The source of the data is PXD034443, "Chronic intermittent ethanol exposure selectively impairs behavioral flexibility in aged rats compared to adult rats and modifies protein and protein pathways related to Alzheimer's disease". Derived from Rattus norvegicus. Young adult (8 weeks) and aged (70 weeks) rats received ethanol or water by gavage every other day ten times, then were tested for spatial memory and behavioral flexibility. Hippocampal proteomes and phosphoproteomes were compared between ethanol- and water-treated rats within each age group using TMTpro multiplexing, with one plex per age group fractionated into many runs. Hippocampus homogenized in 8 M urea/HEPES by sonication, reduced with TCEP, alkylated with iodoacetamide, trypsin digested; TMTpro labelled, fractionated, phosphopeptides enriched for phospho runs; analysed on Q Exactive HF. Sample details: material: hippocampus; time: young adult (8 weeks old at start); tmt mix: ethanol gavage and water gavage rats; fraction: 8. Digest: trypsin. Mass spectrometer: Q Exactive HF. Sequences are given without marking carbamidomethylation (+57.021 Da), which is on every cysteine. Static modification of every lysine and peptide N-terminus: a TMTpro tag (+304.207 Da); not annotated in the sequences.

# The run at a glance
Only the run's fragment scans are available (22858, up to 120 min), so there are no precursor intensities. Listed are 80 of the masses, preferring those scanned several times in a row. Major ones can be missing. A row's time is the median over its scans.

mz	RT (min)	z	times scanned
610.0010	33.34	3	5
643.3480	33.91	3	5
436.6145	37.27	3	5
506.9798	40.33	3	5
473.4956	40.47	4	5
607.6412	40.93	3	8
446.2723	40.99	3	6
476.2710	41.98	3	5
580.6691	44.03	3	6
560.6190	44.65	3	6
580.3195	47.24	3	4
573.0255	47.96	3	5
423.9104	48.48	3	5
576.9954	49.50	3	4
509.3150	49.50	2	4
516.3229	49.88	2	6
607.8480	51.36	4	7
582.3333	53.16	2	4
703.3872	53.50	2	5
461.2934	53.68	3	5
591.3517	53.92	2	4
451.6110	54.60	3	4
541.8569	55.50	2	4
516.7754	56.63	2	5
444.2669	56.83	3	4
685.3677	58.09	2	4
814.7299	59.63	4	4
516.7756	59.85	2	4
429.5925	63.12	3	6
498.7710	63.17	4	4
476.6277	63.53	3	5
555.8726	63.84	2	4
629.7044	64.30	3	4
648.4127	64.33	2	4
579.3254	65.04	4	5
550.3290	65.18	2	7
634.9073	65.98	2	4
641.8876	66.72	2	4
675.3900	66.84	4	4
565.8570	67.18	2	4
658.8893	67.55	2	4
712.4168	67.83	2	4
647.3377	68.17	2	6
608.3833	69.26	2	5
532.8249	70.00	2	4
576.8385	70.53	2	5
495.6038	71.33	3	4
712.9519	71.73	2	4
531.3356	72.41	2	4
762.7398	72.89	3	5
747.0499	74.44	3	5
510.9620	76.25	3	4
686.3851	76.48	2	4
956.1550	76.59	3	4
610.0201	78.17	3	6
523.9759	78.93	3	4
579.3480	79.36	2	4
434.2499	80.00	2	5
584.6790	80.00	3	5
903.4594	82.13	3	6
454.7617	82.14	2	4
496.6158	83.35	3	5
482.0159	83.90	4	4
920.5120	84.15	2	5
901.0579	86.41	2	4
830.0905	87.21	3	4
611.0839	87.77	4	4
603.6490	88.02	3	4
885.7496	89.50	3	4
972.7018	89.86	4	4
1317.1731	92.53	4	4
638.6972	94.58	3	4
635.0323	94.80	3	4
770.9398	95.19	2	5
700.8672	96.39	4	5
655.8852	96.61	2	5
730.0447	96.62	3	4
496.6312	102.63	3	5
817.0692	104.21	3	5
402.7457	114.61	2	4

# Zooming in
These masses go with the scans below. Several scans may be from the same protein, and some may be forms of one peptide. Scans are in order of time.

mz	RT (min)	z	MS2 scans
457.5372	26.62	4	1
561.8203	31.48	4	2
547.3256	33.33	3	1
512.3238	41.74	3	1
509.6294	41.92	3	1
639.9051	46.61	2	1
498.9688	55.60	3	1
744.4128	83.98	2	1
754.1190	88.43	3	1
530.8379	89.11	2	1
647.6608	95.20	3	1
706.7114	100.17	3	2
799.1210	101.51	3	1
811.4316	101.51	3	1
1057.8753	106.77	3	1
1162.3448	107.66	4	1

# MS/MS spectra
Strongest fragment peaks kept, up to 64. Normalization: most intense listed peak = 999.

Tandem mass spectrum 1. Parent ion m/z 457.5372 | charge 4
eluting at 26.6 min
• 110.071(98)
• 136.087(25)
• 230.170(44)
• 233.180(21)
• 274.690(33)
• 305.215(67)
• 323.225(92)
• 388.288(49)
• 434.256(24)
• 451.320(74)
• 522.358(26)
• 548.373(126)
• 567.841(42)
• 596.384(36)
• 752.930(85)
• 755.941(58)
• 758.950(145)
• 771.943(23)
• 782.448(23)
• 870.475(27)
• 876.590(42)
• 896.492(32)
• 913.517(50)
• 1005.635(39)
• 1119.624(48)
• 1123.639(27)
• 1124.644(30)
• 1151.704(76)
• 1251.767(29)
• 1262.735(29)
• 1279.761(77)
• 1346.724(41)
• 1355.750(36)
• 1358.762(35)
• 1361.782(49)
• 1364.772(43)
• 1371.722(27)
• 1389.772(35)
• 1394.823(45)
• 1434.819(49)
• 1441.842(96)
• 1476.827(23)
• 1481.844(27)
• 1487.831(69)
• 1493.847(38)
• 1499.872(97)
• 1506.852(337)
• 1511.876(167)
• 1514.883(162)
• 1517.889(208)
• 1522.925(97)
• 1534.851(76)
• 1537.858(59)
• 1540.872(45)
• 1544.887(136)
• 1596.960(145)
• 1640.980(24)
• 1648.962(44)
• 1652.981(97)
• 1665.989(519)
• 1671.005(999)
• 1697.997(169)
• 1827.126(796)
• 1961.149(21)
Best hit: RKEEQPK
Confidence: 90%
Also possible: none
From: Family with sequence similarity 193, member A (Fam193a, D3ZIG8)
Identified fragments:
451.320,y1
548.373,y2
274.690,y2 2+
1151.704,b4
1279.761,b5
876.590,b2-NH3
1005.635,b3-NH3
567.841,b4-NH3 2+
1262.735,b5-NH3
1251.767,a5
1827.126,parent
305.215,cleaved tag

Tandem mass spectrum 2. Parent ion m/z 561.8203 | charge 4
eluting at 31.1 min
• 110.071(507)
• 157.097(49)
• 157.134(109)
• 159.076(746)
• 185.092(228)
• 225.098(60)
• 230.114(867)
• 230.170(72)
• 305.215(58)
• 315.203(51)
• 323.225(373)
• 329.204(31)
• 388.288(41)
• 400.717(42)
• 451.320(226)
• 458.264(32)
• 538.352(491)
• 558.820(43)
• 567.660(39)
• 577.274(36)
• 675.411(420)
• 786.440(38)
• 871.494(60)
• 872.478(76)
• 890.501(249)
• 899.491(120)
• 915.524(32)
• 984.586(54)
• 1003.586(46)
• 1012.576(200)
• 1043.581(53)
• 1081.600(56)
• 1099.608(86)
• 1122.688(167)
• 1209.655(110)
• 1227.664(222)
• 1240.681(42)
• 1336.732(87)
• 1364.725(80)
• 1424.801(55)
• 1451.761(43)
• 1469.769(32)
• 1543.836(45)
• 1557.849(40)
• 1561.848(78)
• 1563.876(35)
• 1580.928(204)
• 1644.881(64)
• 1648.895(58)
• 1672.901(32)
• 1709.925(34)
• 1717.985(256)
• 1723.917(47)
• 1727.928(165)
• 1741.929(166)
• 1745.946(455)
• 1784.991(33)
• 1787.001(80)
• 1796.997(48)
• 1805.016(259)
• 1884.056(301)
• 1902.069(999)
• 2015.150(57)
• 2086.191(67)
Best hit: SAALPSHSSVISQHSK
Confidence: 90%
Also possible: none
From: Alpha-ketoglutarate dehydrogenase subunit 4 (Kgd4, A0A8I6GIV1)
Identified fragments:
451.320,y1
538.352,y2
675.411,y3
890.501,y5
1003.586,y6
329.204,y3-H2O 2+
786.440,y4-NH3
110.071,imm(H)
305.215,cleaved tag

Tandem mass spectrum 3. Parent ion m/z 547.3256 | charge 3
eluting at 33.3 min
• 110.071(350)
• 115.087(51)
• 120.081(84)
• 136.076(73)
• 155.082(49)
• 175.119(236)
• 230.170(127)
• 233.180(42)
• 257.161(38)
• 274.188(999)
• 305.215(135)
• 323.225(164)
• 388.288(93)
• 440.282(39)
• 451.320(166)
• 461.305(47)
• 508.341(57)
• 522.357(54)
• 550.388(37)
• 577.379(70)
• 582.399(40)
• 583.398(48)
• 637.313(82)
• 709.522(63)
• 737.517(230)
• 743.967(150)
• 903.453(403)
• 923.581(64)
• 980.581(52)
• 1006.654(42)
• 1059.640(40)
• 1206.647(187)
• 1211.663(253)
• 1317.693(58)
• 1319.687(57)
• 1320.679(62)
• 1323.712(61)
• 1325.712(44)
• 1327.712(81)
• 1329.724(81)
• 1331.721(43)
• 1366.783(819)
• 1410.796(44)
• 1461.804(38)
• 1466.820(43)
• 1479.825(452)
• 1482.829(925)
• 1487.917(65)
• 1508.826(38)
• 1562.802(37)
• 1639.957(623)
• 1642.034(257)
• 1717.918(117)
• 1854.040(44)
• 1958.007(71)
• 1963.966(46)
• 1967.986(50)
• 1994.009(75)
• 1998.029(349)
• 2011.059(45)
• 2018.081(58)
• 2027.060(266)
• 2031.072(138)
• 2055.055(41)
Best hit: KPTASGTDVR
Confidence: 90%
Also possible: none
From: Euchromatic histone lysine methyltransferase 1 (Ehmt1, A0A8I6AB09)
Identified fragments:
175.119,y1
274.188,y2
903.453,y9
737.517,b1
1006.654,b4
1366.783,b8
257.161,y2-NH3
709.522,a1
1639.957,parent
305.215,cleaved tag

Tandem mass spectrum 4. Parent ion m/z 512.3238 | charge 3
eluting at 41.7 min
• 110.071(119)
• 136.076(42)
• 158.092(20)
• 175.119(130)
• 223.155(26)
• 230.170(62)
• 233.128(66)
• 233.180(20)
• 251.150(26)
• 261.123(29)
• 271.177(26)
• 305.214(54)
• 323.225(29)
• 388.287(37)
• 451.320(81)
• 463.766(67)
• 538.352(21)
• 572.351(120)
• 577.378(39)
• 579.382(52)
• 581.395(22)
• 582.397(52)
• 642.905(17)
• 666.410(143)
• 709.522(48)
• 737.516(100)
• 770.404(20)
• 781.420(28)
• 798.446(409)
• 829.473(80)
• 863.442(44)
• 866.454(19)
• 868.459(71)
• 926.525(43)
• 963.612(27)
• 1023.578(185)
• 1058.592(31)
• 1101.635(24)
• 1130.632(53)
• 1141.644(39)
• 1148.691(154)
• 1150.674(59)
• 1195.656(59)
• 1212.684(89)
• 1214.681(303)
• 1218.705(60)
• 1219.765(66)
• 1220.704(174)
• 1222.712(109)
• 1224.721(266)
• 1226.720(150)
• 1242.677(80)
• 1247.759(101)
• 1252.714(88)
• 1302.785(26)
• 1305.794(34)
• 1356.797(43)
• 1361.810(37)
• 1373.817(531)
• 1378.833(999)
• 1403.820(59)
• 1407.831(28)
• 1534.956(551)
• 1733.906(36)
Best hit: KPEAGGVIR
Confidence: 99%
Also possible: none
From: Large ribosomal subunit protein uL11m (Mrpl11, Q5XIE3)
Identified fragments:
175.119,y1
572.351,y6
798.446,y8
737.516,b1
963.612,b3
1148.691,b6
1247.759,b7
158.092,y1-NH3
271.177,y2-NH3
781.420,y8-NH3
709.522,a1
1219.765,a7
1534.956,parent
305.214,cleaved tag

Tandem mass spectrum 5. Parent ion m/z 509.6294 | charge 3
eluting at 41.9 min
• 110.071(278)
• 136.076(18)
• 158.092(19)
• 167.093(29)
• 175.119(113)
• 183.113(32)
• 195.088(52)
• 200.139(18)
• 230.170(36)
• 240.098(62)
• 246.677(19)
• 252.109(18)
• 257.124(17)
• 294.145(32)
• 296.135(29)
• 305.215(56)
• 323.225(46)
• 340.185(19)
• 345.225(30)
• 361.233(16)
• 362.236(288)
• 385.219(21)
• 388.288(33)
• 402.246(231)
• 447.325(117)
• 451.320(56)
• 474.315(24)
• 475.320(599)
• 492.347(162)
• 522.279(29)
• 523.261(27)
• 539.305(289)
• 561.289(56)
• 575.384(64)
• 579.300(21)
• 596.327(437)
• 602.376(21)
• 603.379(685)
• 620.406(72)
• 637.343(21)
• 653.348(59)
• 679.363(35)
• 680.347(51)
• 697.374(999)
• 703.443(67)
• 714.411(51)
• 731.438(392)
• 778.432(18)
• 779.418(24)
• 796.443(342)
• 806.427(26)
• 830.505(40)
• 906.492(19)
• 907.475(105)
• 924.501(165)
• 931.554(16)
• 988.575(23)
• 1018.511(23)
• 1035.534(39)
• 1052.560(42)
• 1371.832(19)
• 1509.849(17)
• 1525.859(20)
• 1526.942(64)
Best hit: GLQQVTGHGGLR
Confidence: 99%
Also possible: none
From: NADH dehydrogenase [ubiquinone] 1 alpha subcomplex subunit 12 (Ndufa12, F1LXA0)
Identified fragments:
175.119,y1
345.225,y3
402.246,y4
539.305,y5
596.327,y6
697.374,y7
796.443,y8
924.501,y9
1052.560,y10
362.236,b1
475.320,b2
603.379,b3
731.438,b4
830.505,b5
931.554,b6
988.575,b7
158.092,y1-NH3
385.219,y4-NH3
522.279,y5-NH3
579.300,y6-NH3
679.363,y7-H2O
680.347,y7-NH3
340.185,y7-H2O 2+
778.432,y8-H2O
779.418,y8-NH3
906.492,y9-H2O
907.475,y9-NH3
1035.534,y10-NH3
714.411,b4-NH3
447.325,a2
575.384,a3
703.443,a4
167.093,internal-GH-CO
195.088,internal-GH
252.109,internal-GHG
257.124,internal-QQ
296.135,internal-TGH
110.071,imm(H)
305.215,cleaved tag

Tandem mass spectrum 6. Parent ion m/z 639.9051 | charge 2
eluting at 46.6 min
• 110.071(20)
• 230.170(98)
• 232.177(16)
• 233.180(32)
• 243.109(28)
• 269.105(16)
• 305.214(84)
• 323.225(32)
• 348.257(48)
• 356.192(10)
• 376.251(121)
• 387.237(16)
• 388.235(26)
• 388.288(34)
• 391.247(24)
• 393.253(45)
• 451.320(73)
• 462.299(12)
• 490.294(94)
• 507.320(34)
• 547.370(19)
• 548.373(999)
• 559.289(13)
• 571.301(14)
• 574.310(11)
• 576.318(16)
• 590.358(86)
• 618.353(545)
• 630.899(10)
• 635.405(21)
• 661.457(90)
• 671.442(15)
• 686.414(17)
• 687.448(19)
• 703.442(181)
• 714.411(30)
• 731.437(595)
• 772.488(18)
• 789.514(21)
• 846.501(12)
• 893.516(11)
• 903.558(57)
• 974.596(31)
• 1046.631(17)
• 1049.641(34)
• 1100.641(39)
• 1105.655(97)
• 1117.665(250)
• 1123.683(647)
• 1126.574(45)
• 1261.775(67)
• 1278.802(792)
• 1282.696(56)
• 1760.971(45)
Best hit: ANGALPK
Confidence: 70%
Also possible: none
Identified fragments:
451.320,y1
548.373,y2
661.457,y3
789.514,y5
903.558,y6
376.251,b1
490.294,b2
618.353,b4
731.437,b5
772.488,y5-NH3
714.411,b5-NH3
348.257,a1
462.299,a2
590.358,a4
703.442,a5
630.899,parent-H2O 2+
1278.802,parent
243.109,internal-NGA
356.192,internal-NGAL
305.214,cleaved tag

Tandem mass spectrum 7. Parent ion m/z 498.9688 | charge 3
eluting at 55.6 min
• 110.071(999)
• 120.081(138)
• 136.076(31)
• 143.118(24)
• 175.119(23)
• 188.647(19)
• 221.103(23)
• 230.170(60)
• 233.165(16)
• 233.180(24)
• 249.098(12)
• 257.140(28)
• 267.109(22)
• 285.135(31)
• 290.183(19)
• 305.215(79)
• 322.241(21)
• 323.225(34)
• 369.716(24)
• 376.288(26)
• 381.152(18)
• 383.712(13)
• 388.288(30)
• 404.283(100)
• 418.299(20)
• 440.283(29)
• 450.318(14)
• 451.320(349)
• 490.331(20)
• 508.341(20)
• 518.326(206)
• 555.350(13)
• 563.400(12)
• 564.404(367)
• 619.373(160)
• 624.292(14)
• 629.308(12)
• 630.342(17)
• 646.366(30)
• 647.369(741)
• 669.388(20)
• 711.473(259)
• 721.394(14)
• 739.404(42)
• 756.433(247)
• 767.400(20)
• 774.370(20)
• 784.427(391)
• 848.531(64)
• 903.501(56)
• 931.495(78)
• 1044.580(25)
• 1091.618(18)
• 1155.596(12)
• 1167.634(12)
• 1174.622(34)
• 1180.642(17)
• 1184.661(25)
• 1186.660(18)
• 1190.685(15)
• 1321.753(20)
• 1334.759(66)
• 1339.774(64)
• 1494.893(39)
Best hit: VNEHFLK
Confidence: 99%
Also possible: none
From: 5'-nucleotidase domain containing 3 (Nt5dc3, D3ZAI6)
Identified fragments:
451.320,y1
564.404,y2
711.473,y3
848.531,y4
1091.618,y6
404.283,b1
518.326,b2
647.369,b3
784.427,b4
931.495,b5
1044.580,b6
630.342,b3-NH3
767.400,b4-NH3
383.712,b4-H2O 2+
376.288,a1
490.331,a2
619.373,a3
756.433,a4
903.501,a5
1494.893,parent
249.098,internal-EH-H2O
257.140,internal-HF-CO
267.109,internal-EH
285.135,internal-HF
381.152,internal-NEH
110.071,imm(H)
120.081,imm(F)
305.215,cleaved tag

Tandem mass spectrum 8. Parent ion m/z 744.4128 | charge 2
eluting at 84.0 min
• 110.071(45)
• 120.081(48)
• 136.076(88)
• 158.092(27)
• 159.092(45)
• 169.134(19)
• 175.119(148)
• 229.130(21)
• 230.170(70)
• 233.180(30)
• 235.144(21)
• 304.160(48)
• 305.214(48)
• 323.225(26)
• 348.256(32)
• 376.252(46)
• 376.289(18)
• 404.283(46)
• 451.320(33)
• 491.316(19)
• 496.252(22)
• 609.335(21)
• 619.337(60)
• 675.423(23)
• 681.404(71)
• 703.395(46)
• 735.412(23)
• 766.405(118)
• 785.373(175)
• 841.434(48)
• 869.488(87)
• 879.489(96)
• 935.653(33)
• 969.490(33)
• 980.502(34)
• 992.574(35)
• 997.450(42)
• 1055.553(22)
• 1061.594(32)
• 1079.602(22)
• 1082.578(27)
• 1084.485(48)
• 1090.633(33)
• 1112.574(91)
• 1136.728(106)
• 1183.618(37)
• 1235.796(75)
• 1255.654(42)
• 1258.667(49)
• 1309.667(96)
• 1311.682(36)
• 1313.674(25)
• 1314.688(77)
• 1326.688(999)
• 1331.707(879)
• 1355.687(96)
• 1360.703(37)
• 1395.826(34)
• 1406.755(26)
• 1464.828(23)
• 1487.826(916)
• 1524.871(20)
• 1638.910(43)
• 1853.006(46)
Best hit: AGGEFLLSYAR
Confidence: 99%
Also possible: none
From: N-acylglucosamine 2-epimerase (Renbp, P51607)
Identified fragments:
175.119,y1
496.252,y4
609.335,y5
869.488,y7
1055.553,y9
1112.574,y10
376.252,b1
619.337,b4
766.405,b5
879.489,b6
992.574,b7
1079.602,b8
158.092,y1-NH3
229.130,y2-NH3
1061.594,b8-H2O
348.256,a1
735.412,parent-H2O 2+
1487.826,parent
120.081,imm(F)
136.076,imm(Y)
305.214,cleaved tag

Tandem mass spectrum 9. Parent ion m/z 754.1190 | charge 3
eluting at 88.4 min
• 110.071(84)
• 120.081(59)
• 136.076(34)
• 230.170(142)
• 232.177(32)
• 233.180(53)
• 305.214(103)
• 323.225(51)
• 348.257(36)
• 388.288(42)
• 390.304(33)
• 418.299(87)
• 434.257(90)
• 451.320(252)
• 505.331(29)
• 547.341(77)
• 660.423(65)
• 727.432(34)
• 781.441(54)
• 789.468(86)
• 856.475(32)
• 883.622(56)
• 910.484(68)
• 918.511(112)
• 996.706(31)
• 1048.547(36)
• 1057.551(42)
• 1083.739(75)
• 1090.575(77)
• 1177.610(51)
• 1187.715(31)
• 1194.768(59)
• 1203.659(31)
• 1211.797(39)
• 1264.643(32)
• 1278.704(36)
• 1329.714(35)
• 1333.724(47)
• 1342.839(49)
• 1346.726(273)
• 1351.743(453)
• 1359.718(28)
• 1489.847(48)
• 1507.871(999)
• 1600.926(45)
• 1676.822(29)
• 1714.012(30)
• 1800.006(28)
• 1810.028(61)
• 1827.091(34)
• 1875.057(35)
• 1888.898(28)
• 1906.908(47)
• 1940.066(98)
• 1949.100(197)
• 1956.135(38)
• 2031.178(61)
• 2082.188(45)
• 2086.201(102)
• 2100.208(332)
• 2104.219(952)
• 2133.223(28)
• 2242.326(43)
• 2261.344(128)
Best hit: ELLEEMQSLKK
Confidence: 99%
Also possible: none
From: Serine/threonine-protein kinase MRCK beta (Cdc42bpb, Q7TT49)
Identified fragments:
451.320,y1
883.622,y2
996.706,y3
1083.739,y4
1211.797,y5
1342.839,y6
1600.926,y8
1714.012,y9
1827.091,y10
434.257,b1
547.341,b2
660.423,b3
789.468,b4
918.511,b5
1177.610,b7
1264.643,b8
1810.028,b10
1194.768,y5-NH3
727.432,y7-H2O 2+
1359.718,b9-H2O
305.214,cleaved tag

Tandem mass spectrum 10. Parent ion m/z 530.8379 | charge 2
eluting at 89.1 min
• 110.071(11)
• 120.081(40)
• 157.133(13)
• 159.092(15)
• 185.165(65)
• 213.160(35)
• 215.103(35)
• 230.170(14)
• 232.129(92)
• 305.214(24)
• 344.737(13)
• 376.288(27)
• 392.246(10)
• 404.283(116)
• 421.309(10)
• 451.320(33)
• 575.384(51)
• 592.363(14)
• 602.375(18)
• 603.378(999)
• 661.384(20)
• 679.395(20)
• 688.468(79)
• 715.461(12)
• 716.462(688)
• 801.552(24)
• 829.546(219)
Best hit: VQAILVN
Confidence: 90%
Also possible: none
From: Succinate--CoA ligase [ADP-forming] subunit beta, mitochondrial (Sucla2, A0A8I6A1U8)
Identified fragments:
232.129,y2
404.283,b1
603.378,b3
716.462,b4
829.546,b5
215.103,y2-NH3
376.288,a1
575.384,a3
688.468,a4
801.552,a5
185.165,internal-LV-CO
213.160,internal-LV
305.214,cleaved tag

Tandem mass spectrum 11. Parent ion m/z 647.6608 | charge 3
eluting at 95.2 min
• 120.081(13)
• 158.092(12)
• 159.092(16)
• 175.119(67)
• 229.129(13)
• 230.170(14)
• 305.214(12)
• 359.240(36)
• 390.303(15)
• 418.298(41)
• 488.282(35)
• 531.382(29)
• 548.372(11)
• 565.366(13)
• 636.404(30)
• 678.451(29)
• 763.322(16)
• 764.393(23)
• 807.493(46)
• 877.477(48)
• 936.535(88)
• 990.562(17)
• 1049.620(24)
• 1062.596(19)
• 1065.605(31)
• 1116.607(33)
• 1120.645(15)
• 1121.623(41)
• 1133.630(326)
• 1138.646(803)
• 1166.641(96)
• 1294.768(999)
Best hit: IFALQDWSQEDER
Confidence: 90%
Also possible: none
From: Succinate--CoA ligase [ADP-forming] subunit beta, mitochondrial (Sucla2, A0A8I6A1U8)
Identified fragments:
175.119,y1
763.322,y6
418.298,b1
565.366,b2
636.404,b3
158.092,y1-NH3
390.303,a1
120.081,imm(F)
159.092,imm(W)
305.214,cleaved tag
Probably co-isolated: LLFEELAR/2 at m/z 647.89, with y3 359.240, y4 488.282, b2 531.382, b3 678.451, y6 764.393, b4 807.493, y7 877.477, b5 936.535, b6 1049.620

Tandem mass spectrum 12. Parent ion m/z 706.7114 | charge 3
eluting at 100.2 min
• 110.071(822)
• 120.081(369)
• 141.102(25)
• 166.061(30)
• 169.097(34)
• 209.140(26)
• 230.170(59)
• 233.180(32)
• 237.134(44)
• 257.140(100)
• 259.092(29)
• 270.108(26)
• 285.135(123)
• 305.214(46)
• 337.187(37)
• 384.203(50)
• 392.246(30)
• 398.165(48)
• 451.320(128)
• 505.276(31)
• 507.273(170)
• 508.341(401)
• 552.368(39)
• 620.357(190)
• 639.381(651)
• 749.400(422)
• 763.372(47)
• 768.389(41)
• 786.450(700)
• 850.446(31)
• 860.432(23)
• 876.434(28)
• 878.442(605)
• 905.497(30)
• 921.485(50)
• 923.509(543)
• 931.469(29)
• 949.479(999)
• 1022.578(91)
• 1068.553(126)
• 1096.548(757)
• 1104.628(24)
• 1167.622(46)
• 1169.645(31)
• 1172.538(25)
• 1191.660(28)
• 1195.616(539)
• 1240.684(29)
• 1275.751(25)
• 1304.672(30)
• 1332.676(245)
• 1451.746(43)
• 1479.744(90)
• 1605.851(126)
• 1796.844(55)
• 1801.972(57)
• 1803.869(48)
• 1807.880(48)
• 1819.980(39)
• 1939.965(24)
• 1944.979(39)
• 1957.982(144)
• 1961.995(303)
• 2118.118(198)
Best hit: SDLEEAFVHFMGK
Confidence: 99%
Also possible: none
From: ADP-dependent glucokinase (Adpgk, G3V784)
Identified fragments:
451.320,y1
508.341,y2
639.381,y3
786.450,y4
923.509,y5
1022.578,y6
1169.645,y7
1240.684,y8
392.246,b1
507.273,b2
620.357,b3
749.400,b4
878.442,b5
949.479,b6
1096.548,b7
1195.616,b8
1332.676,b9
1479.744,b10
860.432,b5-H2O
931.469,b6-H2O
850.446,a5
921.485,a6
1068.553,a7
1167.622,a8
1304.672,a9
1451.746,a10
2118.118,parent
209.140,internal-VH-CO
237.134,internal-VH
257.140,internal-HF-CO
259.092,internal-EE
285.135,internal-HF
384.203,internal-FVH
110.071,imm(H)
120.081,imm(F)
305.214,cleaved tag

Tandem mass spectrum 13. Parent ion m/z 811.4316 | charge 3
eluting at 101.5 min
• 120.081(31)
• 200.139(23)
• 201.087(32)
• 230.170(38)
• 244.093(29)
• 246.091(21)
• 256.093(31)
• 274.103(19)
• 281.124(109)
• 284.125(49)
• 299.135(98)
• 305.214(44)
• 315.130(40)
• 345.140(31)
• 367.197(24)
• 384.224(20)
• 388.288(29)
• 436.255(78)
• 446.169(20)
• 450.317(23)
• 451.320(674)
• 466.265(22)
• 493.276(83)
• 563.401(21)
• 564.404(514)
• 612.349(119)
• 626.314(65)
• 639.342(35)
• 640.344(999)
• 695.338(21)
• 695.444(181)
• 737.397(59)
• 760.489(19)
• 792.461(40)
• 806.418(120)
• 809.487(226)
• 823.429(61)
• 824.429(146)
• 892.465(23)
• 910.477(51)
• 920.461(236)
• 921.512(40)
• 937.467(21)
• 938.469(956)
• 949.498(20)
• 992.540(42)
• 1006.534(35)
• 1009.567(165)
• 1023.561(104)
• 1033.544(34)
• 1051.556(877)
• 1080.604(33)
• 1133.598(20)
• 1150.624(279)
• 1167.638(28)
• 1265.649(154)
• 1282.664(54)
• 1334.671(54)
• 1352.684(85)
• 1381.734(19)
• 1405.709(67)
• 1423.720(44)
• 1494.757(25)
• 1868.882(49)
Best hit: MGFPSNIVDSAAENMIK
Confidence: 99%
Also possible: none
From: Succinate--CoA ligase [ADP-forming] subunit beta, mitochondrial (Sucla2, A0A8I6A1U8)
Identified fragments:
451.320,y1
564.404,y2
695.444,y3
809.487,y4
1009.567,y6
1080.604,y7
1167.638,y8
1282.664,y9
1381.734,y10
436.255,b1
493.276,b2
640.344,b3
737.397,b4
824.429,b5
938.469,b6
1051.556,b7
1150.624,b8
1265.649,b9
1352.684,b10
1423.720,b11
1494.757,b12
1868.882,b15
792.461,y4-NH3
992.540,y6-NH3
806.418,b5-H2O
920.461,b6-H2O
1033.544,b7-H2O
1133.598,b8-NH3
1334.671,b10-H2O
1405.709,b11-H2O
612.349,a3
910.477,a6
1023.561,a7
201.087,internal-AE
244.093,internal-EN
246.091,internal-NM
256.093,internal-DSA-H2O
274.103,internal-DSA
281.124,internal-PSN-H2O
299.135,internal-PSN
315.130,internal-AEN
345.140,internal-DSAA
446.169,internal-AENM
626.314,internal-PSNIVD
120.081,imm(F)
305.214,cleaved tag

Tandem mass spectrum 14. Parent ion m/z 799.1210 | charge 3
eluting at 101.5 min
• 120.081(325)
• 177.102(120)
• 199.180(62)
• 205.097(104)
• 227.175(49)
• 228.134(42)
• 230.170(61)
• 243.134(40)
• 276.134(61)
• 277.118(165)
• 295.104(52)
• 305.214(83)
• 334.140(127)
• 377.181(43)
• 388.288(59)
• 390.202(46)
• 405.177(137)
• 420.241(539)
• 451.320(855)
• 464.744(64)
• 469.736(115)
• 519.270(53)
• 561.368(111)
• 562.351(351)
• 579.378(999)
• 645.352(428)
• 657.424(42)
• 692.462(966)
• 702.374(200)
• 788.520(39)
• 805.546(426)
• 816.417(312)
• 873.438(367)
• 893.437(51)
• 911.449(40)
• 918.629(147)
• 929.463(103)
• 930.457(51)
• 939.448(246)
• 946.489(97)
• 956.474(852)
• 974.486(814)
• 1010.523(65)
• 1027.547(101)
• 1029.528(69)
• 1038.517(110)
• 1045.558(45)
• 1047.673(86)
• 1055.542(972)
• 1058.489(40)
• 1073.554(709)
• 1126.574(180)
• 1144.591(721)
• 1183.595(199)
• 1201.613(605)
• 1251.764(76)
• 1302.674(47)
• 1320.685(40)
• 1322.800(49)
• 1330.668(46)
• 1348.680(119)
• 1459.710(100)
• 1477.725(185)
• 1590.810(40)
Best hit: DPQGNGTVAGFELLLQK
Confidence: 99%
Also possible: none
From: Growth arrest-specific protein 7 (Gas7, O55148)
Identified fragments:
451.320,y1
579.378,y2
692.462,y3
805.546,y4
918.629,y5
1047.673,y6
1251.764,y8
1322.800,y9
420.241,b1
645.352,b3
702.374,b4
816.417,b5
873.438,b6
974.486,b7
1073.554,b8
1144.591,b9
1201.613,b10
1348.680,b11
1477.725,b12
1590.810,b13
561.368,y2-H2O
562.351,y2-NH3
788.520,y4-NH3
956.474,b7-H2O
1055.542,b8-H2O
1126.574,b9-H2O
1183.595,b10-H2O
1330.668,b11-H2O
1459.710,b12-H2O
946.489,a7
1045.558,a8
1320.685,a11
177.102,internal-GF-CO
199.180,internal-LL-CO
205.097,internal-GF
227.175,internal-LL
228.134,internal-VAG
243.134,internal-EL
276.134,internal-AGF
277.118,internal-FE
334.140,internal-GFE
390.202,internal-FEL
405.177,internal-AGFE
120.081,imm(F)
305.214,cleaved tag

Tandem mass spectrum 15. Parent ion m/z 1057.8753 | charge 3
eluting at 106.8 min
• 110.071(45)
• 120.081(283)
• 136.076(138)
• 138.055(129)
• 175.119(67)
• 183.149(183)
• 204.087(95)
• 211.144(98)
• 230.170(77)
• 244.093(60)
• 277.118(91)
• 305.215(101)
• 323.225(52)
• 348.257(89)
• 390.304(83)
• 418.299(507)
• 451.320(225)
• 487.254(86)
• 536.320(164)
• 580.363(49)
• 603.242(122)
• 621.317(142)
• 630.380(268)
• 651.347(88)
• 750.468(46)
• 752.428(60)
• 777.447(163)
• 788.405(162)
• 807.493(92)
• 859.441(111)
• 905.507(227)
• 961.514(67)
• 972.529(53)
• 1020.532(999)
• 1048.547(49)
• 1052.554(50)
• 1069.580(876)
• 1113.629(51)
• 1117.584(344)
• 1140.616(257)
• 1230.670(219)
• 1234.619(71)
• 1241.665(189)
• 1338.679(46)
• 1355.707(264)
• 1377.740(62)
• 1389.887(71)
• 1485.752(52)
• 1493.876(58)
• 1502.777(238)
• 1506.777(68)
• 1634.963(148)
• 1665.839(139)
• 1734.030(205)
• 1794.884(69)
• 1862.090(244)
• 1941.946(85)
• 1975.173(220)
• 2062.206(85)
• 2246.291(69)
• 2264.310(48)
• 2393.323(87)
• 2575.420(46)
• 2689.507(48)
Best hit: LPDFQDPIFEYFNTAPLAHDLTFR
Confidence: 99%
Also possible: none
From: Serine/threonine-protein kinase MRCK beta (Cdc42bpb, Q7TT49)
Identified fragments:
175.119,y1
536.320,y4
651.347,y5
788.405,y6
859.441,y7
972.529,y8
1069.580,y9
1140.616,y10
1241.665,y11
1355.707,y12
1502.777,y13
1665.839,y14
1794.884,y15
1941.946,y16
418.299,b1
630.380,b3
777.447,b4
905.507,b5
1020.532,b6
1117.584,b7
1230.670,b8
1377.740,b9
1506.777,b10
1052.554,y9-NH3
1338.679,y12-NH3
1485.752,y13-NH3
390.304,a1
183.149,internal-PI-CO
211.144,internal-PI
244.093,internal-QD
277.118,internal-FE
487.254,internal-PIFE
603.242,internal-PDFQD
110.071,imm(H)
120.081,imm(F)
136.076,imm(Y)
305.215,cleaved tag

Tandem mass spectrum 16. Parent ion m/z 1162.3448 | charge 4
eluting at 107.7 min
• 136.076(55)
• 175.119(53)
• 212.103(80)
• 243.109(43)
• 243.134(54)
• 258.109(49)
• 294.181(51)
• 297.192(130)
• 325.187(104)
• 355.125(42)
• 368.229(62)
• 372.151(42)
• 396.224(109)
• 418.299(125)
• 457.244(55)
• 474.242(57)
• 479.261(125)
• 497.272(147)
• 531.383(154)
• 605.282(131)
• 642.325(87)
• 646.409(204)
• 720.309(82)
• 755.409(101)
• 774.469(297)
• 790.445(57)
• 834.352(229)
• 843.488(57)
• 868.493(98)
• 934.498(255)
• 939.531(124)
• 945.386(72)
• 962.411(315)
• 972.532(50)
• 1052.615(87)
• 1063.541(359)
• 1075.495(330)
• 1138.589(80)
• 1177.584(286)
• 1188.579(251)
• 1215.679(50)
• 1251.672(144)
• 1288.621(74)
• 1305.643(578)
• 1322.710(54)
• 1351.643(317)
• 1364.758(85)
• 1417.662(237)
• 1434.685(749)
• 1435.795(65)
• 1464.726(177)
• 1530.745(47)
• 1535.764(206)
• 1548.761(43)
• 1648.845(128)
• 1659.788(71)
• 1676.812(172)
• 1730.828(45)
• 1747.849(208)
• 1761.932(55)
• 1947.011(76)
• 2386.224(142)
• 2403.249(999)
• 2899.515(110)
Best hit: LLDQCENQELEAPGGIATPPVYGQLLALYLLQNDMNNAR
Confidence: 99%
Also possible: none
From: COP9 signalosome complex subunit 8 (Cops8, Q6P4Z9)
Identified fragments:
175.119,y1
474.242,y4
605.282,y5
720.309,y6
834.352,y7
962.411,y8
1075.495,y9
1188.579,y10
1351.643,y11
1464.726,y12
1535.764,y13
1648.845,y14
1761.932,y15
1947.011,y17
2403.249,y21
2899.515,y27
418.299,b1
531.383,b2
646.409,b3
774.469,b4
934.498,b5
1063.541,b6
1177.584,b7
1305.643,b8
1434.685,b9
1676.812,b11
1747.849,b12
945.386,y8-NH3
2386.224,y21-NH3
1288.621,b8-NH3
1417.662,b9-NH3
1530.745,b10-NH3
1659.788,b11-NH3
1730.828,b12-NH3
212.103,internal-PGG
243.109,internal-NQ
243.134,internal-EL
258.109,internal-QE
294.181,internal-PPV
325.187,internal-PGGI
372.151,internal-ENQ
396.224,internal-PGGIA
457.244,internal-PPVY
497.272,internal-PGGIAT
642.325,internal-PPVYGQ
136.076,imm(Y)

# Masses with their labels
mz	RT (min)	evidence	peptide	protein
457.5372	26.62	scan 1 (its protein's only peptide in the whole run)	RKEEQPK	Fam193a (rests on one peptide)
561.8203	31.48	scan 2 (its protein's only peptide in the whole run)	SAALPSHSSVISQHSK	Kgd4 (rests on one peptide)
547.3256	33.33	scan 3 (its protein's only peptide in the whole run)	KPTASGTDVR	Ehmt1 (rests on one peptide)
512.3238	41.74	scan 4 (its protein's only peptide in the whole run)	KPEAGGVIR	Mrpl11 (rests on one peptide)
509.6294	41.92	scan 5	GLQQVTGHGGLR	Ndufa12
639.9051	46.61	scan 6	ANGALPK (uncertain)	-
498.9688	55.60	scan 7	VNEHFLK	Nt5dc3
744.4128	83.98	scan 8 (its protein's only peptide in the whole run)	AGGEFLLSYAR	Renbp (rests on one peptide)
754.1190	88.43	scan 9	ELLEEMQSLKK	Cdc42bpb
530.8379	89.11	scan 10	VQAILVN	Sucla2
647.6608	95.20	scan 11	IFALQDWSQEDER	Sucla2
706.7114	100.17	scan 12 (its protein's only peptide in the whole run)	SDLEEAFVHFMGK	Adpgk (rests on one peptide)
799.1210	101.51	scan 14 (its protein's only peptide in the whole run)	DPQGNGTVAGFELLLQK	Gas7 (rests on one peptide)
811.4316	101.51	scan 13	MGFPSNIVDSAAENMIK	Sucla2
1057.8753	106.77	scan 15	LPDFQDPIFEYFNTAPLAHDLTFR	Cdc42bpb
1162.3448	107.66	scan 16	LLDQCENQELEAPGGIATPPVYGQLLALYLLQNDMNNAR	Cops8

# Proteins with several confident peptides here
- Scans 9 and 15: 2 peptides of Serine/threonine-protein kinase MRCK beta (Cdc42bpb, Q7TT49). These scans cover residues 920-930 and 944-967 of its 1713 residues.
- Scans 10, 11 and 13: 3 peptides of Succinate--CoA ligase [ADP-forming] subunit beta, mitochondrial (Sucla2, A0A8I6A1U8). These scans cover residues 228-244, 276-288 and 358-364 of its 451 residues.